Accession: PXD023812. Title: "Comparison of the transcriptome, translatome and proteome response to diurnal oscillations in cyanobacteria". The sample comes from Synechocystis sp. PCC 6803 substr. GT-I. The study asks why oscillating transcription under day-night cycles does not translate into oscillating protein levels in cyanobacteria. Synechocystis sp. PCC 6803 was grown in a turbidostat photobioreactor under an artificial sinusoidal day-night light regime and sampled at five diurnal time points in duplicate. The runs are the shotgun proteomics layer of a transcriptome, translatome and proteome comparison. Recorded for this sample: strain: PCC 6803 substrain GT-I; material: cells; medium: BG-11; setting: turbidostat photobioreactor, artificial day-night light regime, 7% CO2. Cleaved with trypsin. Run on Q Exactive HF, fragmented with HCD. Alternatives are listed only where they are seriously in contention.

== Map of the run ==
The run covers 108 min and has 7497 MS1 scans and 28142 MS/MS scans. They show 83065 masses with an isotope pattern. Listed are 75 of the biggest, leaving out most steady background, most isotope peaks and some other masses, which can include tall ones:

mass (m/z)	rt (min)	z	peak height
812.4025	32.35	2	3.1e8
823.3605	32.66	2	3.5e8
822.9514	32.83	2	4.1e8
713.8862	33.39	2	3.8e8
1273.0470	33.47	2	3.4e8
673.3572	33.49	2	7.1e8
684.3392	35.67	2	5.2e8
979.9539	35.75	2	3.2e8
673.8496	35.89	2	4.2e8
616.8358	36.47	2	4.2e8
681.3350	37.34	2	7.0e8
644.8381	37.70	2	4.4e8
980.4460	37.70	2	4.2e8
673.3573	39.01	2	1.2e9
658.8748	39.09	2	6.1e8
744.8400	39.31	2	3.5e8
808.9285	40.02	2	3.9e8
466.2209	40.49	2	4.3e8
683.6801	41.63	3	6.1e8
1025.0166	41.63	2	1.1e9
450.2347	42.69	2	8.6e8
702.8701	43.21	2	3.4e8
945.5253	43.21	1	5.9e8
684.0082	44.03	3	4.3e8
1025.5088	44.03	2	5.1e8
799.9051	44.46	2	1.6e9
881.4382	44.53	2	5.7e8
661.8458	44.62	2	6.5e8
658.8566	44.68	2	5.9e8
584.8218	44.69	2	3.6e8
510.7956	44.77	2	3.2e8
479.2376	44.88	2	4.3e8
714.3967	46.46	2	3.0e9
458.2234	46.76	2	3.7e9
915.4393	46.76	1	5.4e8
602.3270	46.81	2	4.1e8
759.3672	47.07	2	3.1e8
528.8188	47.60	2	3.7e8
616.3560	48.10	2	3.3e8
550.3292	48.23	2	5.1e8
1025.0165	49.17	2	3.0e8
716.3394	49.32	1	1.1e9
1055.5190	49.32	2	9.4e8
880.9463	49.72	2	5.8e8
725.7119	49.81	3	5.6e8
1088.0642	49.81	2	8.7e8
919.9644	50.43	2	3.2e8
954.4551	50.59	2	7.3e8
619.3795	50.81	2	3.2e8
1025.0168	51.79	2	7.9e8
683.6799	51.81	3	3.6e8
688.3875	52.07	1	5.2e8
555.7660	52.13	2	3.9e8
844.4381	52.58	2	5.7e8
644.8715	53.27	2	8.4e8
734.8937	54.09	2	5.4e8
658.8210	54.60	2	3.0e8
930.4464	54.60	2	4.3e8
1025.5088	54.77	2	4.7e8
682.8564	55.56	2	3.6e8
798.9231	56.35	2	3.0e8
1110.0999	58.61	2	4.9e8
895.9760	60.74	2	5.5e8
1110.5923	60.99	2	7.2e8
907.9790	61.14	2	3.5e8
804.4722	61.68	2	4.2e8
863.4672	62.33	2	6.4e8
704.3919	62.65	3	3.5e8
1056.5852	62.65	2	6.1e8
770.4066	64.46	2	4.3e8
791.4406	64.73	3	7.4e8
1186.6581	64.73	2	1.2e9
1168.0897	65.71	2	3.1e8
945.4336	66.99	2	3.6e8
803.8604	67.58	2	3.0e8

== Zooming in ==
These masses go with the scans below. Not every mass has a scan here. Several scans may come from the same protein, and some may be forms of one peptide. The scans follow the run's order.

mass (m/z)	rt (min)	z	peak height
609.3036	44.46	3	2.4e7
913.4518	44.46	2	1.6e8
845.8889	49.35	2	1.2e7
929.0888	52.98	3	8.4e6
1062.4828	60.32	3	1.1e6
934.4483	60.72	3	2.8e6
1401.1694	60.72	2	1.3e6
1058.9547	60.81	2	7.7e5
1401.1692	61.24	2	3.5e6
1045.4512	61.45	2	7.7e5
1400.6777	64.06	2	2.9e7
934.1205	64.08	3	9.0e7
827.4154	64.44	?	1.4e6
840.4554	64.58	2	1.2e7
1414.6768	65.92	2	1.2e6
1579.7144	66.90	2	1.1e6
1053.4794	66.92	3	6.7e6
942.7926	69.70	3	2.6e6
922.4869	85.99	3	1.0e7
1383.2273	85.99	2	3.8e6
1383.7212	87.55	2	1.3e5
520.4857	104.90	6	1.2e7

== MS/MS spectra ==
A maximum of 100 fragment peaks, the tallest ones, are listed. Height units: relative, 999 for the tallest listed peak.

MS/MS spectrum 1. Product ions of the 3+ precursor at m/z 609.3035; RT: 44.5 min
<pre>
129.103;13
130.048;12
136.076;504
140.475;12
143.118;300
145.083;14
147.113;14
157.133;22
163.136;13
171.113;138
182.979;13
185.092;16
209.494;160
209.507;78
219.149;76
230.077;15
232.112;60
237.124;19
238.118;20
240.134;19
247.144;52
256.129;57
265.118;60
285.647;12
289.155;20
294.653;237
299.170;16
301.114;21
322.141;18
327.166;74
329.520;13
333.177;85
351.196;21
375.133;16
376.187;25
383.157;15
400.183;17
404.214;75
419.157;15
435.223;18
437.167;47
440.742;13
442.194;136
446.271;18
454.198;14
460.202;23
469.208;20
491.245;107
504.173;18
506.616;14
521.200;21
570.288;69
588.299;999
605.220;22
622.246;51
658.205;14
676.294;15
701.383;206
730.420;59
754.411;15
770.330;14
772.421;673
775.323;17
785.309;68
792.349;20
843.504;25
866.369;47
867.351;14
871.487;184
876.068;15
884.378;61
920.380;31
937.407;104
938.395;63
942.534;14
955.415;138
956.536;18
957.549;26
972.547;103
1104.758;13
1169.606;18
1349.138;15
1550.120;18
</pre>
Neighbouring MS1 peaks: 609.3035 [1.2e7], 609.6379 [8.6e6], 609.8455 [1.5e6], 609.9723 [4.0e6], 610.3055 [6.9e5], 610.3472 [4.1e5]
Marked peaks: {"y1+ +K": 147.113, "y3+ +AD": 333.177, "y4+ +A": 404.214, "y5+ +S": 491.245, "y6+ +P": 588.299, "y6++": 294.653, "y7+ +L": 701.383, "y7++": 351.196, "y8+ +A": 772.421, "y9+ +V": 871.487, "y10+ +A": 942.534, "b2+ +GL": 171.113, "b4+ +YT": 435.223, "b7+ +GYD": 770.330, "b8+ +N": 884.378, "b9+ +A": 955.415, "y1-H2O+": 129.103, "y5-H2O++": 237.124, "y6-H2O+": 570.288, "y6-H2O++": 285.647, "y8-H2O+": 754.411, "b8-H2O+": 866.369, "b8-NH3+": 867.351, "b9-H2O+": 937.407, "b9-NH3+": 938.395, "a2+": 143.118, "int. PS": 185.092, "int. DN": 230.077, "int. PSA-H2O": 238.118, "int. PSA": 256.129, "int. YT": 265.118, "int. DNA": 301.114, "int. YTG": 322.141, "int. PSAA": 327.166, "int. DNAV": 400.183, "int. TGYD": 437.167, "int. PSAAD": 442.194, "imm Y": 136.076}
Possible identities:
#1 GLYTGYDNAVALPSAADK, near certain
Source protein: Photosystem II extrinsic protein O (psbO, P10549)
Looks chimeric with: FVELGQVSAIR (2+, m/z 609.85): b2+ 247.144, b3+ 376.187, y4+ 446.271, y7+ 730.420, y8+ 843.504, y9+ 972.547

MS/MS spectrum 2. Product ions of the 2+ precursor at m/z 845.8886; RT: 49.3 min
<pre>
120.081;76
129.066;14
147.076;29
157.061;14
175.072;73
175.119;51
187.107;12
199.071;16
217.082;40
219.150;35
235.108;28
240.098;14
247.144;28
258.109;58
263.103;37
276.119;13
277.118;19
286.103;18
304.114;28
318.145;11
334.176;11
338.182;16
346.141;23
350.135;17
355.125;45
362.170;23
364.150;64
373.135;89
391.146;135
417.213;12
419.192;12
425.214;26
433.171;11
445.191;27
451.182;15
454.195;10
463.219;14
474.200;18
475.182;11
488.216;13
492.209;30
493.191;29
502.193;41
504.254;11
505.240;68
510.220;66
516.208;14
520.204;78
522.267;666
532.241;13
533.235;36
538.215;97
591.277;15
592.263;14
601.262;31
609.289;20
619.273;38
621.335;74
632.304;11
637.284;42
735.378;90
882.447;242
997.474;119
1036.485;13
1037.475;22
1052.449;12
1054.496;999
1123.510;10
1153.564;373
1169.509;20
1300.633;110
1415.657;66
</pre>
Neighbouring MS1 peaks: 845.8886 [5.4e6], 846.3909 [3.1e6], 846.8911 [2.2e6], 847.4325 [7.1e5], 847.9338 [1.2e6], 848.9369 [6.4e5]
Marked peaks: {"y1+ +R": 175.119, "y2+ +Y": 338.182, "y3+ +S": 425.214, "y4+ +P": 522.267, "y5+ +V": 621.335, "y6+ +N": 735.378, "y7+ +F": 882.447, "y8+ +D": 997.474, "y9+ +G": 1054.496, "y10+ +V": 1153.564, "y11+ +F": 1300.633, "y12+ +D": 1415.657, "b2+ +SS": 175.072, "b3+ +T": 276.119, "b4+ +D": 391.146, "b5+ +F": 538.215, "b6+ +V": 637.284, "b11+": 1169.509, "y4-H2O+": 504.254, "y4-NH3+": 505.240, "y9-H2O+": 1036.485, "y9-NH3+": 1037.475, "b2-H2O+": 157.061, "b3-H2O+": 258.109, "b4-H2O+": 373.135, "b5-H2O+": 520.204, "b6-H2O+": 619.273, "a2+": 147.076, "a5+": 510.220, "a6+": 609.289, "int. TD-H2O": 199.071, "int. TD": 217.082, "int. FV-CO": 219.150, "int. DF-CO": 235.108, "int. FV": 247.144, "int. DF": 263.103, "int. STD-H2O": 286.103, "int. STD": 304.114, "int. TDF-H2O": 346.141, "int. DFV": 362.170, "int. TDF": 364.150, "int. DFVG": 419.192, "int. STDF": 451.182, "int. TDFV": 463.219, "imm F": 120.081}
Possible identities:
#1 SSTDFVGDFNVPSYR, near certain
Source protein: Photosystem II extrinsic protein O (psbO, P10549)

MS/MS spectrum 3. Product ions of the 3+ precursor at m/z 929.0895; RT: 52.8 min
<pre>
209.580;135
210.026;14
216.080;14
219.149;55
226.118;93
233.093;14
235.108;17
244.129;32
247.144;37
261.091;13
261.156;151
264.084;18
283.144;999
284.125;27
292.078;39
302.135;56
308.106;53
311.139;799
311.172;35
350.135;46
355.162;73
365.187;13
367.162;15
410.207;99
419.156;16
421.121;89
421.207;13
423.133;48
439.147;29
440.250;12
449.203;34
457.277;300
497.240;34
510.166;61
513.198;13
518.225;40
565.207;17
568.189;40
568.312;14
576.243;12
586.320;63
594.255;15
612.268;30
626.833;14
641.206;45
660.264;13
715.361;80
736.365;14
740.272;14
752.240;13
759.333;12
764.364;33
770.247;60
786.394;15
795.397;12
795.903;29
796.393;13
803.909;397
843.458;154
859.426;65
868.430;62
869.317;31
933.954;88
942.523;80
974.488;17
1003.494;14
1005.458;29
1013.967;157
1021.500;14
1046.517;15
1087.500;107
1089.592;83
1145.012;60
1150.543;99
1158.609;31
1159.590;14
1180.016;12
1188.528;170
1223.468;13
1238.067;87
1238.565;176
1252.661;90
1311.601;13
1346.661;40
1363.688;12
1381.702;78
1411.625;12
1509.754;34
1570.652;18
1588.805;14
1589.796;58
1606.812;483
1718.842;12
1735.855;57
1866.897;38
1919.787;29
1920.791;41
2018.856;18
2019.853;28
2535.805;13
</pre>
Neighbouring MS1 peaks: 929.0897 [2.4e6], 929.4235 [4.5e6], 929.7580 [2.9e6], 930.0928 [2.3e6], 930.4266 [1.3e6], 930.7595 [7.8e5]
Marked peaks: {"y2+ +NK": 261.156, "y4+ +PV": 457.277, "y5+ +E": 586.320, "y6+ +E": 715.361, "y7+ +K": 843.458, "y8+ +V": 942.523, "y9+ +F": 1089.592, "y10+ +Y": 1252.661, "y10++": 626.833, "y11+ +E": 1381.702, "y12+ +Q": 1509.754, "y13+ +P": 1606.812, "y13++": 803.909, "y14+ +E": 1735.855, "y14++": 868.430, "y15+ +M": 1866.897, "y15++": 933.954, "y16++ +C(+57.02)": 1013.967, "y17++ +F": 1087.500, "y18++ +D": 1145.012, "y19++ +S": 1188.528, "y20++ +V": 1238.067, "y21++ +F": 1311.601, "b2+ +YF": 311.139, "b3+ +V": 410.207, "b4+ +S": 497.240, "b5+ +D": 612.268, "b6+ +F": 759.333, "y2-NH3+": 244.129, "y4-NH3+": 440.250, "y5-H2O+": 568.312, "y11-H2O+": 1363.688, "y13-H2O+": 1588.805, "y13-NH3+": 1589.796, "y13-NH3++": 795.397, "y14-NH3+": 1718.842, "y14-H2O++": 859.426, "y16-NH3++": 1005.458, "y19-NH3++": 1180.016, "b5-H2O+": 594.255, "a2+": 283.144, "int. FV-CO": 219.149, "int. PQ": 226.118, "int. FV": 247.144, "int. ME": 261.091, "int. C(+57.02)M-CO": 264.084, "int. VSD-H2O": 284.125, "int. C(+57.02)M": 292.078, "int. VSD": 302.135, "int. FC(+57.02)": 308.106, "int. PVN": 311.172, "int. SDF": 350.135, "int. EPQ": 355.162, "int. C(+57.02)ME": 421.121, "int. DFC(+57.02)": 423.133, "int. FC(+57.02)M": 439.147, "int. FVSD": 449.203, "int. SDFC(+57.02)": 510.166, "int. PQEY": 518.225, "int. FC(+57.02)ME": 568.189, "int. PQEYFV": 764.364, "y20++ 13C": 1238.565}
Possible identities:
#1 YFVSDFC(+57.02)MEPQEYFVKEEPVNK, near certain
Source protein: Photosystem II extrinsic protein O (psbO, P10549)

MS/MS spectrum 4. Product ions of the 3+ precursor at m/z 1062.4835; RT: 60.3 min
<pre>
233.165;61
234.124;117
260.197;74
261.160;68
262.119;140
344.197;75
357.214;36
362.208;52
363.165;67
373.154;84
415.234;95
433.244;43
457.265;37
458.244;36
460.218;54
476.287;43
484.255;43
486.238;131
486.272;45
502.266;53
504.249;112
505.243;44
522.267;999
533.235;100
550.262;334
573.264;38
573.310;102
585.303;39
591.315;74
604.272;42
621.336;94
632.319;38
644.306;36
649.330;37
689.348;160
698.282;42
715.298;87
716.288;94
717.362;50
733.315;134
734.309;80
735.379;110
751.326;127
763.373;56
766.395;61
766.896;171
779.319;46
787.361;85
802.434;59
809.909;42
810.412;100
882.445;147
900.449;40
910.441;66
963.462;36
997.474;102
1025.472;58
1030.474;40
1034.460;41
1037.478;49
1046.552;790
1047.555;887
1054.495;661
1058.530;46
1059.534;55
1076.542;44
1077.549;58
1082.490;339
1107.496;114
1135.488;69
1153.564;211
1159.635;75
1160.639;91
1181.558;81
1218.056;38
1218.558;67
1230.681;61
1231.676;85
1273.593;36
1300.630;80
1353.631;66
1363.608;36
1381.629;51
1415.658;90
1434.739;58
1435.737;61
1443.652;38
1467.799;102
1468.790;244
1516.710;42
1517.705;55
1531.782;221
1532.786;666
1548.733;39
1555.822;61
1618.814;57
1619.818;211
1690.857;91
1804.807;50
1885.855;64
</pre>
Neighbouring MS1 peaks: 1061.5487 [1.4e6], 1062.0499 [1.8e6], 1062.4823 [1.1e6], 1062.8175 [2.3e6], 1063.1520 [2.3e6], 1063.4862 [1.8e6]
Marked peaks: {"y4+": 522.267, "y5+ +V": 621.336, "y6+ +N": 735.379, "y7+ +F": 882.445, "y8+ +D": 997.474, "y9+ +G": 1054.495, "y10+ +V": 1153.564, "y11+ +F": 1300.630, "y12+ +D": 1415.658, "y13+ +T": 1516.710, "y16+ +NSS": 1804.807, "y22++": 1218.056, "b2+ +NF": 262.119, "b3+ +T": 363.165, "b7+": 751.326, "b13+": 1381.629, "y4-NH3+": 505.243, "y6-H2O+": 717.362, "y9-NH3+": 1037.478, "b6-H2O+": 604.272, "b7-H2O+": 733.315, "b10-H2O+": 1034.460, "b13-H2O+": 1363.608, "a2+": 234.124, "a13+": 1353.631, "y22++ 13C": 1218.558, "y13+ 13C": 1517.705}
Possible identities:
#1 NFTGTTEPGFTS(+27.99)INSSTDFVGDFNVPSYR, long shot
#2 NFTGTTEPGFT(+27.99)SINSSTDFVGDFNVPSYR, long shot
The peaks do not settle the modification site.
Source protein: Photosystem II extrinsic protein O (psbO, P10549), if the peptide is right

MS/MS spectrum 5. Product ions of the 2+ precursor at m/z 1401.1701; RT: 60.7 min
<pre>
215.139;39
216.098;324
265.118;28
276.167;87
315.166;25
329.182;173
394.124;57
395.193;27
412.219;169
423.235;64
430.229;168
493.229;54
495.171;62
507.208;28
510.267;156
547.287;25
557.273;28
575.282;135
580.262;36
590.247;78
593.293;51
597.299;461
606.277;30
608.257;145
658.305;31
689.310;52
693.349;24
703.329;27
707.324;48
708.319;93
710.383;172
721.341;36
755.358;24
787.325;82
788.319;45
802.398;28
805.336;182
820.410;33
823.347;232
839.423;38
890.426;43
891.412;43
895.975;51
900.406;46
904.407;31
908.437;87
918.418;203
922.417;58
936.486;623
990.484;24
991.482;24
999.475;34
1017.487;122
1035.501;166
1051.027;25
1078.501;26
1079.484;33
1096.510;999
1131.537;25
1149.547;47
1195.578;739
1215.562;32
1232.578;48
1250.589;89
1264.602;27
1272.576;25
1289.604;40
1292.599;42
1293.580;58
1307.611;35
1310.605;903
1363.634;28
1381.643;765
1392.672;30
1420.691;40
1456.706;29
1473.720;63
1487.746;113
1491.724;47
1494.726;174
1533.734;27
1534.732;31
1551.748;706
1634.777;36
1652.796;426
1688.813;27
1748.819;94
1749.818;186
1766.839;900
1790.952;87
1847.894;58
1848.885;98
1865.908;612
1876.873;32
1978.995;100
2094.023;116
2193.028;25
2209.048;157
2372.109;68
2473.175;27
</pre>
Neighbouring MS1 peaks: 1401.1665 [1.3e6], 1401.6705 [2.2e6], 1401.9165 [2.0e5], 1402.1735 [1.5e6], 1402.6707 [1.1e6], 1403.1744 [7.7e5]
Marked peaks: {"y2+ +TR": 276.167, "y3+ +F": 423.235, "y4+ +S": 510.267, "y5+ +S": 597.299, "y6+ +I": 710.383, "y7+ +E": 839.423, "y8+ +P": 936.486, "y9+ +C(+57.02)": 1096.510, "y10+ +V": 1195.578, "y11+ +N(+0.98)": 1310.605, "y12+ +A": 1381.643, "y13+ +L": 1494.726, "y14+ +G": 1551.748, "y15+ +T": 1652.796, "y16+ +N": 1766.839, "y17+ +V": 1865.908, "y18+ +I": 1978.995, "y19+ +D": 2094.023, "y20+ +D": 2209.048, "y21+ +Y": 2372.109, "y22+ +T": 2473.175, "b2+ +SQ": 216.098, "b3+ +L": 329.182, "b4+ +T": 430.229, "b5+ +Y": 593.293, "b6+ +D": 708.319, "b7+ +D": 823.347, "b9+ +IV": 1035.501, "b10+ +N": 1149.547, "b11+ +T": 1250.589, "b12+ +G": 1307.611, "b13+ +L": 1420.691, "b14+ +A": 1491.724, "y9-H2O+": 1078.501, "y9-NH3+": 1079.484, "y11-H2O+": 1292.599, "y11-NH3+": 1293.580, "y12-H2O+": 1363.634, "y14-H2O+": 1533.734, "y14-NH3+": 1534.732, "y15-H2O+": 1634.777, "y16-H2O+": 1748.819, "y16-NH3+": 1749.818, "y17-H2O+": 1847.894, "y17-NH3+": 1848.885, "b4-H2O+": 412.219, "b5-H2O+": 575.282, "b7-H2O+": 805.336, "b8-H2O+": 918.418, "b9-H2O+": 1017.487, "b10-H2O+": 1131.537, "b11-H2O+": 1232.578, "b12-H2O+": 1289.604, "b14-H2O+": 1473.720, "b16-NH3+": 1688.813, "int. LT": 215.139, "int. TY": 265.118, "int. VNT": 315.166, "int. YDD": 394.124, "int. LTYD": 493.229, "int. TYDD": 495.171, "int. YDDI": 507.208}
Possible identities:
#1 SQLTYDDIVNTGLAN(+0.98)VC(+57.02)PEISSFTR, near certain
Source protein: Photosystem II extrinsic protein O (psbO, P10549)

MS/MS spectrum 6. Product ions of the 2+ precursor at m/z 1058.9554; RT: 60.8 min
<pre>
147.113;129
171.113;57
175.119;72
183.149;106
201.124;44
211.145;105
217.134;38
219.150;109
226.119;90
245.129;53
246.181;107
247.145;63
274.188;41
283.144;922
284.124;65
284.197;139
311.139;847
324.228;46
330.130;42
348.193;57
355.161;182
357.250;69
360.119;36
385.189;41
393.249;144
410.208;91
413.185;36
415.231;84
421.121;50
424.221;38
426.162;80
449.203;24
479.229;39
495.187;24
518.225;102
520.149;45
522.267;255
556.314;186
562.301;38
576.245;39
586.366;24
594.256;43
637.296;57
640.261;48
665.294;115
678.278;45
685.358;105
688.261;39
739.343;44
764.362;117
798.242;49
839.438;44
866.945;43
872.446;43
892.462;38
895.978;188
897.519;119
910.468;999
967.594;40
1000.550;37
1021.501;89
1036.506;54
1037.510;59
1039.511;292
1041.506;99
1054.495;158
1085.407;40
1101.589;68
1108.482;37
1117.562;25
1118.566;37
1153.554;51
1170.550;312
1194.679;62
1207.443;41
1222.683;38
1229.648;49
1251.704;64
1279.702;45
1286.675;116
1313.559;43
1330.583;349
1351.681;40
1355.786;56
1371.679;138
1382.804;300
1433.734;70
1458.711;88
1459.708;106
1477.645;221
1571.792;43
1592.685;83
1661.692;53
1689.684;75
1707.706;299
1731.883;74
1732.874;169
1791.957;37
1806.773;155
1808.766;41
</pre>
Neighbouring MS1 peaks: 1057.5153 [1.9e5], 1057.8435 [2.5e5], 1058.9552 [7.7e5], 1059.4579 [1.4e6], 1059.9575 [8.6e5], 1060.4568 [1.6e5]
Marked peaks: {"y1+ +K": 147.113, "y2+ +V": 246.181, "y3+ +F": 393.249, "y4+ +Y": 556.314, "y5+ +E": 685.358, "y7+ +PQ": 910.468, "y8+ +E": 1039.511, "y9+ +M": 1170.550, "y10+ +C(+57.02)": 1330.583, "y11+ +F": 1477.645, "y12+ +D": 1592.685, "y13+ +S(+27.99)": 1707.706, "y14+ +V": 1806.773, "b2+ +YF": 311.139, "b3+ +V": 410.208, "b5+ +S(+27.99)D": 640.261, "b9+": 1207.443, "y7-H2O+": 892.462, "y8-H2O+": 1021.501, "y10-NH3+": 1313.559, "y13-H2O+": 1689.684, "a2+": 283.144, "int. FV-CO": 219.150, "int. PQ": 226.119, "int. FV": 247.145, "int. VS(+27.99)D": 330.130, "int. EPQ": 355.161, "int. C(+57.02)ME": 421.121, "int. PQEY": 518.225, "int. PQEYF": 665.294, "int. PQEYFV": 764.362}
Possible identities:
#1 YFVS(+27.99)DFC(+57.02)MEPQEYFVK, very likely
Source protein: Photosystem II extrinsic protein O (psbO, P10549)

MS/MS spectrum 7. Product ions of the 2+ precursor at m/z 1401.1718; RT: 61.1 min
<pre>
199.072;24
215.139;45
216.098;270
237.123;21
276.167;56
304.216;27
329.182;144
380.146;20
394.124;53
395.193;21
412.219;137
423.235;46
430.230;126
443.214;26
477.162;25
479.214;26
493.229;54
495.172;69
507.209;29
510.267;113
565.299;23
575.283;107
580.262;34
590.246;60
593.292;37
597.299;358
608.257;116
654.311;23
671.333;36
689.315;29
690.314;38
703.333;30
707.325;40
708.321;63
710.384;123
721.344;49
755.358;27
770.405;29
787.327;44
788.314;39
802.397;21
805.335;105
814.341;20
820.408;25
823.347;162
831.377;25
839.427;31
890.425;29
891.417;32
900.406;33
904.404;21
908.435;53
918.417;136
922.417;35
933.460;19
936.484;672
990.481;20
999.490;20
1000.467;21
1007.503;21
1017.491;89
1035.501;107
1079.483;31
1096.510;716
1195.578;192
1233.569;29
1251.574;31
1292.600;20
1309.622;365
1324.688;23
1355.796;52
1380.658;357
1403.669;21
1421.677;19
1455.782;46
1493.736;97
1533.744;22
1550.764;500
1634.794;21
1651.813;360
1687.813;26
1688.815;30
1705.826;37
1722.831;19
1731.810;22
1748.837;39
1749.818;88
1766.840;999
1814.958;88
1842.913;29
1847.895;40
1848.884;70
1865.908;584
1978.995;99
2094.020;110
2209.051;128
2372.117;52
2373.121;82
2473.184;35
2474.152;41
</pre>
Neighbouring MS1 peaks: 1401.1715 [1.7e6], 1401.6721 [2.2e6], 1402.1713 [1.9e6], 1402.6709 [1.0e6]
The same precursor as scan 5 and at about the same time. A modification may sit on another residue here, which would move the fragments between the two sites. The peaks in common include that scan's y9+, y10+, y16+, y17+, y18+, y19+, y20+ and y21+.
Marked peaks: {"y2+ +TR": 276.167, "y3+ +F": 423.235, "y4+ +S": 510.267, "y5+ +S": 597.299, "y6+ +I": 710.384, "y7+ +E": 839.427, "y8+ +P": 936.484, "y9+ +C(+57.02)": 1096.510, "y10+ +V": 1195.578, "y11+ +N": 1309.622, "y12+ +A": 1380.658, "y13+ +L": 1493.736, "y14+ +G": 1550.764, "y15+ +T": 1651.813, "y16+ +N(+0.98)": 1766.840, "y17+ +V": 1865.908, "y17++": 933.460, "y18+ +I": 1978.995, "y19+ +D": 2094.020, "y20+ +D": 2209.051, "y21+ +Y": 2372.117, "b2+ +SQ": 216.098, "b3+ +L": 329.182, "b4+ +T": 430.230, "b5+ +Y": 593.292, "b6+ +D": 708.321, "b7+ +D": 823.347, "b9+ +IV": 1035.501, "b11+ +N(+0.98)T": 1251.574, "b13+ +GL": 1421.677, "b16+ +ANV": 1705.826, "y9-NH3+": 1079.483, "y11-NH3+": 1292.600, "y14-NH3+": 1533.744, "y15-NH3+": 1634.794, "y16-H2O+": 1748.837, "y16-NH3+": 1749.818, "y17-H2O+": 1847.895, "y17-NH3+": 1848.884, "b2-NH3+": 199.072, "b4-H2O+": 412.219, "b5-H2O+": 575.283, "b6-H2O+": 690.314, "b7-H2O+": 805.335, "b8-H2O+": 918.417, "b9-H2O+": 1017.491, "b11-H2O+": 1233.569, "b13-H2O+": 1403.669, "b16-H2O+": 1687.813, "b16-NH3+": 1688.815, "a5+": 565.299, "a9+": 1007.503, "int. LT": 215.139, "int. TYD": 380.146, "int. YDD": 394.124, "int. DDIV": 443.214, "int. LTYD": 493.229, "int. TYDD": 495.172, "int. YDDI": 507.209, "y21+ 13C": 2373.121}
Possible identities:
#1 SQLTYDDIVN(+0.98)TGLANVC(+57.02)PEISSFTR, near certain
Source protein: Photosystem II extrinsic protein O (psbO, P10549)

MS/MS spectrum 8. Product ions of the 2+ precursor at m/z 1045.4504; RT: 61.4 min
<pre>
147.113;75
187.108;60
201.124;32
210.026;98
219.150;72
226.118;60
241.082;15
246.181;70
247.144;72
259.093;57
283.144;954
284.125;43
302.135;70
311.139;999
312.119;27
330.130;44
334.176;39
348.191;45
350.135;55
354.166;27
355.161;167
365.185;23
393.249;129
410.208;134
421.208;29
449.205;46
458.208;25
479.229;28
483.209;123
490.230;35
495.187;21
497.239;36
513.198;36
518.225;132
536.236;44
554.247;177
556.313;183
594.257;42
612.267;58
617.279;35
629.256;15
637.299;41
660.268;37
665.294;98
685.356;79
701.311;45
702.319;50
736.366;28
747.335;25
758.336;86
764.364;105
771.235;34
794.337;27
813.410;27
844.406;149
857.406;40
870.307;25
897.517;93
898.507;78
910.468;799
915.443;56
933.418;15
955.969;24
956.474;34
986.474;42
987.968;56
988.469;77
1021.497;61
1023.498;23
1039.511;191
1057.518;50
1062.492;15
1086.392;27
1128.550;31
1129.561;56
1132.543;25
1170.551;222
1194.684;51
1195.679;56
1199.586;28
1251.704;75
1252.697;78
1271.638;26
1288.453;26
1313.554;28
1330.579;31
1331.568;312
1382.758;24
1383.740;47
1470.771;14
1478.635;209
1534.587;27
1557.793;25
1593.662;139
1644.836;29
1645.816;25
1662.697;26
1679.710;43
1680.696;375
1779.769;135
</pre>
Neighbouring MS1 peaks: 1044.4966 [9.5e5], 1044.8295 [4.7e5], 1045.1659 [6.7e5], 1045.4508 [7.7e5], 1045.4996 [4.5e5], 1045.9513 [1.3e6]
Marked peaks: no assignments
Possible identities: none found

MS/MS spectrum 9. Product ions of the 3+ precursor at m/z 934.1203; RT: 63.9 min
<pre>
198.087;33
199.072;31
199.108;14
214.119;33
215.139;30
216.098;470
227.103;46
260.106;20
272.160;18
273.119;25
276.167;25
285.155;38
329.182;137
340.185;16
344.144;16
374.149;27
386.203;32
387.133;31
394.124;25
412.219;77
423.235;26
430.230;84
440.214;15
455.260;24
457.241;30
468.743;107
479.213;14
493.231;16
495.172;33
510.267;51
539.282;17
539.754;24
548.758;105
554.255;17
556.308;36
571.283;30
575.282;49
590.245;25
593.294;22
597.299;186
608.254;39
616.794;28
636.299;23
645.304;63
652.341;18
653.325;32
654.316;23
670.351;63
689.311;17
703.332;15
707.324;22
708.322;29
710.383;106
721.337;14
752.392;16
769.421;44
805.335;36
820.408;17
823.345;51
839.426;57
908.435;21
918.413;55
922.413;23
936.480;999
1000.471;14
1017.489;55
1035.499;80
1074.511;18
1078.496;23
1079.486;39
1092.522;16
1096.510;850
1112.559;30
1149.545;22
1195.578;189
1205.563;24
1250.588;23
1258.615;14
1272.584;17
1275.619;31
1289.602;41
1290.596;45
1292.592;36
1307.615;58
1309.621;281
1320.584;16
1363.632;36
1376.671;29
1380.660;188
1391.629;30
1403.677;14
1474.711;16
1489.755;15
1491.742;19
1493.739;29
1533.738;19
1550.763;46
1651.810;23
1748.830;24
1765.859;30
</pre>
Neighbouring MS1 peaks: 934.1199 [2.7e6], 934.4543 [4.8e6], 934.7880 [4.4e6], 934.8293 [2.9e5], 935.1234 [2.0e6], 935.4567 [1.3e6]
Against scan 5, this peptide measures about 0.99 Da lighter. Shared peaks include that scan's y3+, y4+, y5+, y6+, y7+, y8+, y9+ and y10+. Shifted by that mass: scan 5's y11+ to 1309.621, y12+ to 1380.660, y13+ to 1493.739, y14+ to 1550.763, y15+ to 1651.810.
Marked peaks: {"y2+ +TR": 276.167, "y3+ +F": 423.235, "y4+ +S": 510.267, "y5+ +S": 597.299, "y6+ +I": 710.383, "y7+ +E": 839.426, "y8+ +P": 936.480, "y8++": 468.743, "y9+ +C(+57.02)": 1096.510, "y9++": 548.758, "y10+ +V": 1195.578, "y11+ +N": 1309.621, "y12+ +A": 1380.660, "y13+ +L": 1493.739, "y14+ +G": 1550.763, "y15+ +T": 1651.810, "y16+ +N": 1765.859, "b2+ +SQ": 216.098, "b3+ +L": 329.182, "b4+ +T": 430.230, "b5+ +Y": 593.294, "b6+ +D": 708.322, "b7+ +D": 823.345, "b9+ +IV": 1035.499, "b10+ +N": 1149.545, "b11+ +T": 1250.588, "b12+ +G": 1307.615, "b14+ +LA": 1491.742, "y9-H2O+": 1078.496, "y9-NH3+": 1079.486, "y9-H2O++": 539.754, "y11-NH3+": 1292.592, "y12-NH3+": 1363.632, "y14-NH3+": 1533.738, "y16-NH3+": 1748.830, "b2-H2O+": 198.087, "b2-NH3+": 199.072, "b4-H2O+": 412.219, "b5-H2O+": 575.282, "b7-H2O+": 805.335, "b8-H2O+": 918.413, "b9-H2O+": 1017.489, "b12-H2O+": 1289.602, "b12-NH3+": 1290.596, "b13-NH3+": 1403.677, "b14-NH3+": 1474.711, "int. PE-CO": 199.108, "int. VN": 214.119, "int. LT": 215.139, "int. PE": 227.103, "int. VC(+57.02)": 260.106, "int. TGL": 272.160, "int. NTG": 273.119, "int. ANV": 285.155, "int. PEI": 340.185, "int. DDI": 344.144, "int. NVC(+57.02)": 374.149, "int. NTGL": 386.203, "int. C(+57.02)PE": 387.133, "int. YDD": 394.124, "int. LTYD": 493.231, "int. TYDD": 495.172}
Possible identities:
#1 SQLTYDDIVNTGLANVC(+57.02)PEISSFTR, near certain
Source protein: Photosystem II extrinsic protein O (psbO, P10549)

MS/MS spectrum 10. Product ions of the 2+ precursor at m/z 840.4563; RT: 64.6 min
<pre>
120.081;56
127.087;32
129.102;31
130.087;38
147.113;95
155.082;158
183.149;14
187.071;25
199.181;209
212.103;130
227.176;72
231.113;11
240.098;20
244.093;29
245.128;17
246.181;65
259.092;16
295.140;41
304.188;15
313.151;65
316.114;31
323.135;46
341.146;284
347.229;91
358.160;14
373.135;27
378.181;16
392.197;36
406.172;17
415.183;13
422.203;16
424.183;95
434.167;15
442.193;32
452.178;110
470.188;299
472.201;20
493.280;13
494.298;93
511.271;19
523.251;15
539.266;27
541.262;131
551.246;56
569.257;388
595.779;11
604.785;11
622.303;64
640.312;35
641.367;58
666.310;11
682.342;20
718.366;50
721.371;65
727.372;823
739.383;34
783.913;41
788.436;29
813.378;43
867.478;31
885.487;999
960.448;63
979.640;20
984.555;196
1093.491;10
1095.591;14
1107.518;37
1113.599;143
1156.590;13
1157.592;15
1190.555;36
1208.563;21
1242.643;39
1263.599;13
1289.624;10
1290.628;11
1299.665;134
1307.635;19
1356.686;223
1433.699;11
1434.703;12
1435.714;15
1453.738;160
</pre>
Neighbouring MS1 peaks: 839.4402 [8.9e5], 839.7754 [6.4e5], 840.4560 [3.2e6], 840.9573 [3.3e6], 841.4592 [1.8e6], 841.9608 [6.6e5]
Marked peaks: {"y1+ +K": 147.113, "y2+ +V": 246.181, "y3+ +T": 347.229, "y4+ +F": 494.298, "y5+ +F": 641.367, "y6+ +F": 788.436, "y7+ +P": 885.487, "y8+ +V": 984.555, "y9+ +E": 1113.599, "y10+ +E": 1242.643, "y11+ +G": 1299.665, "y12+ +G": 1356.686, "y13+ +P": 1453.738, "y13++": 727.372, "y14++ +L": 783.913, "b2+ +LL": 227.176, "y1-H2O+": 129.102, "y1-NH3+": 130.087, "y7-H2O+": 867.478, "y9-H2O+": 1095.591, "y13-H2O++": 718.366, "a2+": 199.181, "int. PG-CO": 127.087, "int. PG": 155.082, "int. GE": 187.071, "int. PGG": 212.103, "int. GGE": 244.093, "int. PF": 245.128, "int. EE": 259.092, "int. GEE": 316.114, "int. PGGE": 341.146, "int. EEV": 358.160, "int. GGEE": 373.135, "int. PFF": 392.197, "int. GEEV": 415.183, "int. PGGEE": 470.188, "int. PFFF": 539.266, "int. PGGEEV": 569.257, "int. PFFFT": 640.312, "int. PFFFTV": 739.383, "imm F": 120.081}
Possible identities:
#1 LLPGGEEVPFFFTVK, near certain
Source protein: Photosystem II extrinsic protein O (psbO, P10549)

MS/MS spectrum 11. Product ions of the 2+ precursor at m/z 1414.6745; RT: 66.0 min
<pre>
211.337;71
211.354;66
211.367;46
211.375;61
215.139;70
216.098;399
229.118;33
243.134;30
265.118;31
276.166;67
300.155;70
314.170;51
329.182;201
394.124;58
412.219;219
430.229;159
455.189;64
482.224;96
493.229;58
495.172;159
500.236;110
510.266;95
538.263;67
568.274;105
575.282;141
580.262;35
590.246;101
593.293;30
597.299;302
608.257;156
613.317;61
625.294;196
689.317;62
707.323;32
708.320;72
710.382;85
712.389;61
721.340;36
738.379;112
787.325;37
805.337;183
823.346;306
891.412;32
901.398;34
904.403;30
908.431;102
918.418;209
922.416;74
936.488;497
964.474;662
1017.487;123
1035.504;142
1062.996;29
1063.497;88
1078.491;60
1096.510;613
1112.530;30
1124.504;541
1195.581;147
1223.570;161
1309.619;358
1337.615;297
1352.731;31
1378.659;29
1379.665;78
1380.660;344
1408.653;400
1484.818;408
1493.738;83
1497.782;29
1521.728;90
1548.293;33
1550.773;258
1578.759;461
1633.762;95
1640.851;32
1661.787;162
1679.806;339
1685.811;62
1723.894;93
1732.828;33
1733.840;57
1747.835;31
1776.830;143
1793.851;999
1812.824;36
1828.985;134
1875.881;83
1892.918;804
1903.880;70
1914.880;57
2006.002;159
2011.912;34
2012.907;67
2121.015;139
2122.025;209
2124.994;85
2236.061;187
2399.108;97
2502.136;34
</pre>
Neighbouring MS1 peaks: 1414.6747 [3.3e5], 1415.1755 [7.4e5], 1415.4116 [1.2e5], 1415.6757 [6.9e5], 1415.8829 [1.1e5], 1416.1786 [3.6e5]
Marked peaks: no assignments
Possible identities: none found

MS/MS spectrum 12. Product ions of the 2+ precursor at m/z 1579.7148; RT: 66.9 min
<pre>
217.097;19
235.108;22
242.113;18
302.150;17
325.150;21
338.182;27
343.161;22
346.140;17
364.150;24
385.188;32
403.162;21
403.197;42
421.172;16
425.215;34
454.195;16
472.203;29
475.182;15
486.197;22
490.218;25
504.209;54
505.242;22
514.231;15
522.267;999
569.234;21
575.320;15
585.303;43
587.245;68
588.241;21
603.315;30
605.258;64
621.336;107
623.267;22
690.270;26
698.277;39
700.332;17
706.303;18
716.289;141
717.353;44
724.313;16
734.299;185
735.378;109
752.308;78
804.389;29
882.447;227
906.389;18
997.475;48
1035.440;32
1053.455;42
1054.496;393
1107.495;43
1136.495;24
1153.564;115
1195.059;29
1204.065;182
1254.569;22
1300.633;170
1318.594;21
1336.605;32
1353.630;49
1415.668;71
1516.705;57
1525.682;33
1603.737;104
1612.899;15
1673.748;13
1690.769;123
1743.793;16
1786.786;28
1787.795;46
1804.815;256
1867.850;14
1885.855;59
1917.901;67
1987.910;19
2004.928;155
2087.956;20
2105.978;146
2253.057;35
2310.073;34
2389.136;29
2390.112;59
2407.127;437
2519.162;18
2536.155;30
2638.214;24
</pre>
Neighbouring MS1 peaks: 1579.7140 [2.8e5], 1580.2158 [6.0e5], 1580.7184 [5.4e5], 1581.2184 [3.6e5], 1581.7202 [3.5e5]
Against scan 2, the neutral mass is about 1467.65 Da heavier. Recurring here: that scan's y5+, y6+, y7+, y8+, y9+, y10+, y11+ and y12+.
Marked peaks: {"y2+ +YR": 338.182, "y3+ +S": 425.215, "y4+ +P": 522.267, "y5+ +V": 621.336, "y6+ +N": 735.378, "y7+ +F": 882.447, "y8+ +D": 997.475, "y9+ +G": 1054.496, "y10+ +V": 1153.564, "y11+ +F": 1300.633, "y12+ +D": 1415.668, "y13+ +T": 1516.705, "y14+ +S": 1603.737, "y15+ +S": 1690.769, "y16+ +N": 1804.815, "y17+ +I": 1917.901, "y18+ +S": 2004.928, "y19+ +T": 2105.978, "y20+ +F": 2253.057, "y21+ +G": 2310.073, "y22+ +P": 2407.127, "y22++": 1204.065, "y23+ +E": 2536.155, "b3+ +N(+0.98)FT": 364.150, "b4+ +G": 421.172, "b6+ +TT": 623.267, "b7+ +E": 752.308, "b9+ +PG": 906.389, "b10+ +F": 1053.455, "y4-NH3+": 505.242, "y15-NH3+": 1673.748, "y16-NH3+": 1787.795, "y18-NH3+": 1987.910, "y19-H2O+": 2087.956, "y22-NH3+": 2390.112, "y22-H2O++": 1195.059, "b3-H2O+": 346.140, "b4-H2O+": 403.162, "b5-H2O+": 504.209, "b6-H2O+": 605.258, "b7-H2O+": 734.299, "b10-H2O+": 1035.440, "b11-H2O+": 1136.495, "b13-H2O+": 1336.605, "a2+": 235.108, "a7+": 724.313, "int. PGF": 302.150, "int. PGFT": 403.197, "int. PGFTSI": 603.315}
Possible identities:
#1 N(+0.98)FTGTTEPGFTSINSSTDFVGDFNVPSYR, near certain
Source protein: Photosystem II extrinsic protein O (psbO, P10549)

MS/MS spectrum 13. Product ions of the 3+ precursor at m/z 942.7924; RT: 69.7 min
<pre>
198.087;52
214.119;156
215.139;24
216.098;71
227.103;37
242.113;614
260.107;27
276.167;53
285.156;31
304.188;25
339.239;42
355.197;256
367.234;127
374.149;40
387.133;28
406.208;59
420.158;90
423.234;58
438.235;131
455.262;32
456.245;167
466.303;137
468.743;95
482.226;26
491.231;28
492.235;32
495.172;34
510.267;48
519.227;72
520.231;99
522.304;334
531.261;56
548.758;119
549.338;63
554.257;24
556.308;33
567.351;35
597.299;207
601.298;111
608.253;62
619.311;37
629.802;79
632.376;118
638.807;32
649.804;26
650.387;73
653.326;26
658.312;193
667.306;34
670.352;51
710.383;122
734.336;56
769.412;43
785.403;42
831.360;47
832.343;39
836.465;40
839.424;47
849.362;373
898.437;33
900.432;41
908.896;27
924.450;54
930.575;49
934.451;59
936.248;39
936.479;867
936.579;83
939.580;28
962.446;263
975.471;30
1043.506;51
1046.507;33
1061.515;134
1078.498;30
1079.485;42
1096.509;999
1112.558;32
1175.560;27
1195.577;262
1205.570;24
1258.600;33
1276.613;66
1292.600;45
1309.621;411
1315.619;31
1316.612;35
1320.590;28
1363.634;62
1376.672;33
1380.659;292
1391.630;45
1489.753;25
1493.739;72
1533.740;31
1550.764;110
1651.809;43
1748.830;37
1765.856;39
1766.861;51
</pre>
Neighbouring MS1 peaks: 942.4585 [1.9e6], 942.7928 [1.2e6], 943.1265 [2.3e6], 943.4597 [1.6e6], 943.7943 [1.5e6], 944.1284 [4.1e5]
Compared with scan 9, the neutral mass is about 26.02 Da heavier. Recurring here: scan 9's y9++, y10+, y11+, y12+, y13+, y14+, y15+ and y16+. Shifted by that mass: scan 9's b2+ to 242.113, b3+ to 355.197, b4+ to 456.245, b5+ to 619.311, b6+ to 734.336.
Marked peaks: {"y2+ +TR": 276.167, "y3+ +F": 423.234, "y4+ +S": 510.267, "y5+ +S": 597.299, "y6+ +I": 710.383, "y7+ +E": 839.424, "y8+ +P": 936.479, "y8++": 468.743, "y9+ +C(+57.02)": 1096.509, "y9++": 548.758, "y10+ +V": 1195.577, "y11+ +N": 1309.621, "y12+ +A": 1380.659, "y13+ +L": 1493.739, "y14+ +G": 1550.764, "y15+ +T": 1651.809, "y16+ +N": 1765.856, "b2+ +(+26.02)-SQ": 242.113, "b3+ +L": 355.197, "b4+ +T": 456.245, "b5+ +Y": 619.311, "b6+ +D": 734.336, "b7+ +D": 849.362, "b8+ +I": 962.446, "b9+ +V": 1061.515, "b10+ +N": 1175.560, "b11+ +T": 1276.613, "y3-NH3+": 406.208, "y9-H2O+": 1078.498, "y9-NH3+": 1079.485, "y11-NH3+": 1292.600, "y12-NH3+": 1363.634, "y14-NH3+": 1533.740, "y16-NH3+": 1748.830, "y17-NH3++": 924.450, "b4-H2O+": 438.235, "b5-H2O+": 601.298, "b7-H2O+": 831.360, "b7-NH3+": 832.343, "b9-H2O+": 1043.506, "b11-H2O+": 1258.600, "b12-H2O+": 1315.619, "b12-NH3+": 1316.612, "a2+": 214.119, "a8+": 934.451, "int. NT-H2O": 198.087, "int. LT": 215.139, "int. NT": 216.098, "int. PE": 227.103, "int. VC(+57.02)": 260.107, "int. ANV": 285.156, "int. NVC(+57.02)": 374.149, "int. C(+57.02)PE": 387.133, "int. TYDD": 495.172, "y16+ 13C": 1766.861}
Possible identities:
#1 (+26.02)-SQLTYDDIVNTGLANVC(+57.02)PEISSFTR, likely
Source protein: Photosystem II extrinsic protein O (psbO, P10549), if the peptide is right

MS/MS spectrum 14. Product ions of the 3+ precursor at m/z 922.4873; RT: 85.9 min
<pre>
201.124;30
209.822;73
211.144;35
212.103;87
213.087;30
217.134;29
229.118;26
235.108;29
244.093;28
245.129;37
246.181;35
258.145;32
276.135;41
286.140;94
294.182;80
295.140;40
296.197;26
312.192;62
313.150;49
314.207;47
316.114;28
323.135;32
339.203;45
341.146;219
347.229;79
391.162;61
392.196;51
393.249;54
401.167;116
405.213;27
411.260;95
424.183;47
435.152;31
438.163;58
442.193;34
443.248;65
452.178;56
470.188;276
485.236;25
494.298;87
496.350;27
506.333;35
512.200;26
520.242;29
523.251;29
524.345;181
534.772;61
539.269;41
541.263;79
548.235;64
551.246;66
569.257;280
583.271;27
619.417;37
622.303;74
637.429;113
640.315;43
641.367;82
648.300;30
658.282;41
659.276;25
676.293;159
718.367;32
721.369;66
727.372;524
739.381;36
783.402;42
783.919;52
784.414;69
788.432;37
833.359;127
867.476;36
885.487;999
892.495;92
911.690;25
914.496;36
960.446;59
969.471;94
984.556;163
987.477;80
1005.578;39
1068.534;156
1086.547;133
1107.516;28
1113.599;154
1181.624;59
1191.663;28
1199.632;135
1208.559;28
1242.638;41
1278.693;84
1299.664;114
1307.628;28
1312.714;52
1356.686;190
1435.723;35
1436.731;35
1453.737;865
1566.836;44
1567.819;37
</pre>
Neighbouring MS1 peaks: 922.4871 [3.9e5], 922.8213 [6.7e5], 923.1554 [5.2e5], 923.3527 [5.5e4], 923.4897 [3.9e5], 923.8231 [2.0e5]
Compared with scan 10, this peptide measures about 1085.54 Da heavier. Shared peaks include that scan's y8+, y9+, y10+, y11+, y12+, y13+, y13++ and y14++. Moved by the same mass: scan 10's b2+ to 1312.714 (b12+ here).
Marked peaks: {"y2+ +VK": 246.181, "y3+ +T": 347.229, "y4+ +F": 494.298, "y5+ +F": 641.367, "y6+ +F": 788.432, "y7+ +P": 885.487, "y7++": 443.248, "y8+ +V": 984.556, "y9+ +E": 1113.599, "y10+ +E": 1242.638, "y11+ +G": 1299.664, "y12+ +G": 1356.686, "y13+ +P": 1453.737, "y13++": 727.372, "y14++ +L": 783.919, "b3+ +DGI": 286.140, "b4+ +D": 401.167, "b5+ +F": 548.235, "b6+ +Q": 676.293, "b9+ +PIT": 987.477, "b10+ +V": 1086.547, "b11+ +L": 1199.632, "b12+ +L": 1312.714, "y7-H2O+": 867.476, "y13-H2O+": 1435.723, "y13-H2O++": 718.367, "b6-H2O+": 658.282, "b9-H2O+": 969.471, "b10-H2O+": 1068.534, "b11-H2O+": 1181.624, "a3+": 258.145, "a5+": 520.242, "a6+": 648.300, "int. TV": 201.124, "int. PI": 211.144, "int. PGG": 212.103, "int. PF-CO": 217.134, "int. ID": 229.118, "int. GGE": 244.093, "int. PF": 245.129, "int. FQ": 276.135, "int. PIT-H2O": 294.182, "int. ITV-H2O": 296.197, "int. PIT": 312.192, "int. ITV": 314.207, "int. GEE": 316.114, "int. QPI": 339.203, "int. PGGE": 341.146, "int. DFQ": 391.162, "int. PFF": 392.196, "int. PITV": 411.260, "int. PGGEE": 470.188, "int. PITVL": 524.345, "int. PFFF": 539.269, "int. PGGEEV": 569.257, "int. PITVLL": 637.429, "int. PFFFT": 640.315, "int. PFFFTV": 739.381, "y14++ 13C": 784.414, "y13-H2O+ 13C": 1436.731}
Possible identities:
#1 DGIDFQPITVLLPGGEEVPFFFTVK, near certain
Source protein: Photosystem II extrinsic protein O (psbO, P10549)
Looks chimeric with: QNPDISWIPVMFLSAK (2+, m/z 923.48): y8+ 892.495, y9+ 1005.578, y10+ 1191.663, y11+ 1278.693

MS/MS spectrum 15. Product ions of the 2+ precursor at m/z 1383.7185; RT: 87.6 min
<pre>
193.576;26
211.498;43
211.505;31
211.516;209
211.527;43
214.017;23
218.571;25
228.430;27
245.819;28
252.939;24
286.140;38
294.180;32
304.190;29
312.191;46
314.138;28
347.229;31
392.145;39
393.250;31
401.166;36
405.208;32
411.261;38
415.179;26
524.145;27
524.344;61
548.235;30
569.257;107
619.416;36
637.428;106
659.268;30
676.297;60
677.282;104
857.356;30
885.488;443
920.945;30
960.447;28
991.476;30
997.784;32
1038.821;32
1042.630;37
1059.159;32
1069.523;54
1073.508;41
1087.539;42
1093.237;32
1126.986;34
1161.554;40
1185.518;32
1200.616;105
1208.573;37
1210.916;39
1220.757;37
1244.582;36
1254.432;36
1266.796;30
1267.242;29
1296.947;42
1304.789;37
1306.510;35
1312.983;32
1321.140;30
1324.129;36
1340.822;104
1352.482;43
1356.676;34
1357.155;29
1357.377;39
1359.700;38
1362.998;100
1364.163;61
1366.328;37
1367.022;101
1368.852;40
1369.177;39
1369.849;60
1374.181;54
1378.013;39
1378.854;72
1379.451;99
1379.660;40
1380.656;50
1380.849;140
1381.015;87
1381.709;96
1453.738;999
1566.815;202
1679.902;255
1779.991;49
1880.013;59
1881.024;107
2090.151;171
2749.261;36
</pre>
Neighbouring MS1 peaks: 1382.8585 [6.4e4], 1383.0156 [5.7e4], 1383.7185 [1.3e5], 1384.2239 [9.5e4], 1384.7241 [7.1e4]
Against scan 14, the neutral mass is about 0.98 Da heavier. Shared peaks include scan 14's b3+, b4+, b5+, y3+, y7+, y12+ and y13+. Shifted by that mass: that scan's b6+ to 677.282, b10+ to 1087.539, b11+ to 1200.616.
Marked peaks: {"y3+ +TVK": 347.229, "y7+": 885.488, "y12+": 1356.676, "y13+ +P": 1453.738, "y14+ +L": 1566.815, "y15+ +L": 1679.902, "y17+ +TV": 1880.013, "y19+ +PI": 2090.151, "b3+ +DGI": 286.140, "b4+ +D": 401.166, "b5+ +F": 548.235, "b6+ +Q(+0.98)": 677.282, "b10+": 1087.539, "b11+ +L": 1200.616, "b6-H2O+": 659.268, "b10-H2O+": 1069.523, "int. PIT-H2O": 294.180, "int. PIT": 312.191, "int. DFQ(+0.98)": 392.145, "int. PITV": 411.261, "int. PITVL": 524.344, "int. PGGEEV": 569.257, "int. PITVLL": 637.428, "y17+ 13C": 1881.024}
Possible identities:
#1 DGIDFQ(+0.98)PITVLLPGGEEVPFFFTVK, very likely
Source protein: Photosystem II extrinsic protein O (psbO, P10549)

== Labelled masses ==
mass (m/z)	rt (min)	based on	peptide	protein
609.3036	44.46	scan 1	GLYTGYDNAVALPSAADK	psbO
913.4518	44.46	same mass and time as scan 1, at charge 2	GLYTGYDNAVALPSAADK	psbO
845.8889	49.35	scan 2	SSTDFVGDFNVPSYR	psbO
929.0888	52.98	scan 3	YFVSDFC(+57.02)MEPQEYFVKEEPVNK	psbO
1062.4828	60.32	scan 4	NFTGTTEPGFTS(+27.99)INSSTDFVGDFNVPSYR (only a guess)	psbO, if the peptide is right
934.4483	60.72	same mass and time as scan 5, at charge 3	SQLTYDDIVNTGLAN(+0.98)VC(+57.02)PEISSFTR	psbO
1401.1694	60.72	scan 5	SQLTYDDIVNTGLAN(+0.98)VC(+57.02)PEISSFTR	psbO
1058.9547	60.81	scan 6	YFVS(+27.99)DFC(+57.02)MEPQEYFVK	psbO
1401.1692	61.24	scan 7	SQLTYDDIVN(+0.98)TGLANVC(+57.02)PEISSFTR	psbO
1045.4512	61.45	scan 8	unassigned	-
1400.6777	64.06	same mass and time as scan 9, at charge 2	SQLTYDDIVNTGLANVC(+57.02)PEISSFTR	psbO
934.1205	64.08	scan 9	SQLTYDDIVNTGLANVC(+57.02)PEISSFTR	psbO
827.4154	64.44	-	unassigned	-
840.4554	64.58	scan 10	LLPGGEEVPFFFTVK	psbO
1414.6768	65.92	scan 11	unassigned	-
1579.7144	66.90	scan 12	N(+0.98)FTGTTEPGFTSINSSTDFVGDFNVPSYR	psbO
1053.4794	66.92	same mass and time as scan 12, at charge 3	N(+0.98)FTGTTEPGFTSINSSTDFVGDFNVPSYR	psbO
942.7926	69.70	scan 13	(+26.02)-SQLTYDDIVNTGLANVC(+57.02)PEISSFTR (uncertain)	psbO, if the peptide is right
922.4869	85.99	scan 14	DGIDFQPITVLLPGGEEVPFFFTVK	psbO
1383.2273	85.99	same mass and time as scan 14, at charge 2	DGIDFQPITVLLPGGEEVPFFFTVK	psbO
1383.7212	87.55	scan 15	DGIDFQ(+0.98)PITVLLPGGEEVPFFFTVK	psbO
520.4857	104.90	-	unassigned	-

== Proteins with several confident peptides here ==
- Scans 1, 2, 3, 5, 6, 7, 9, 10, 12, 14 and 15: 8 peptides of Photosystem II extrinsic protein O (psbO, P10549). These scans cover residues 32-56, 67-88, 128-181 and 192-209 of its 274 residues. Scans 4 and 13 may belong here too.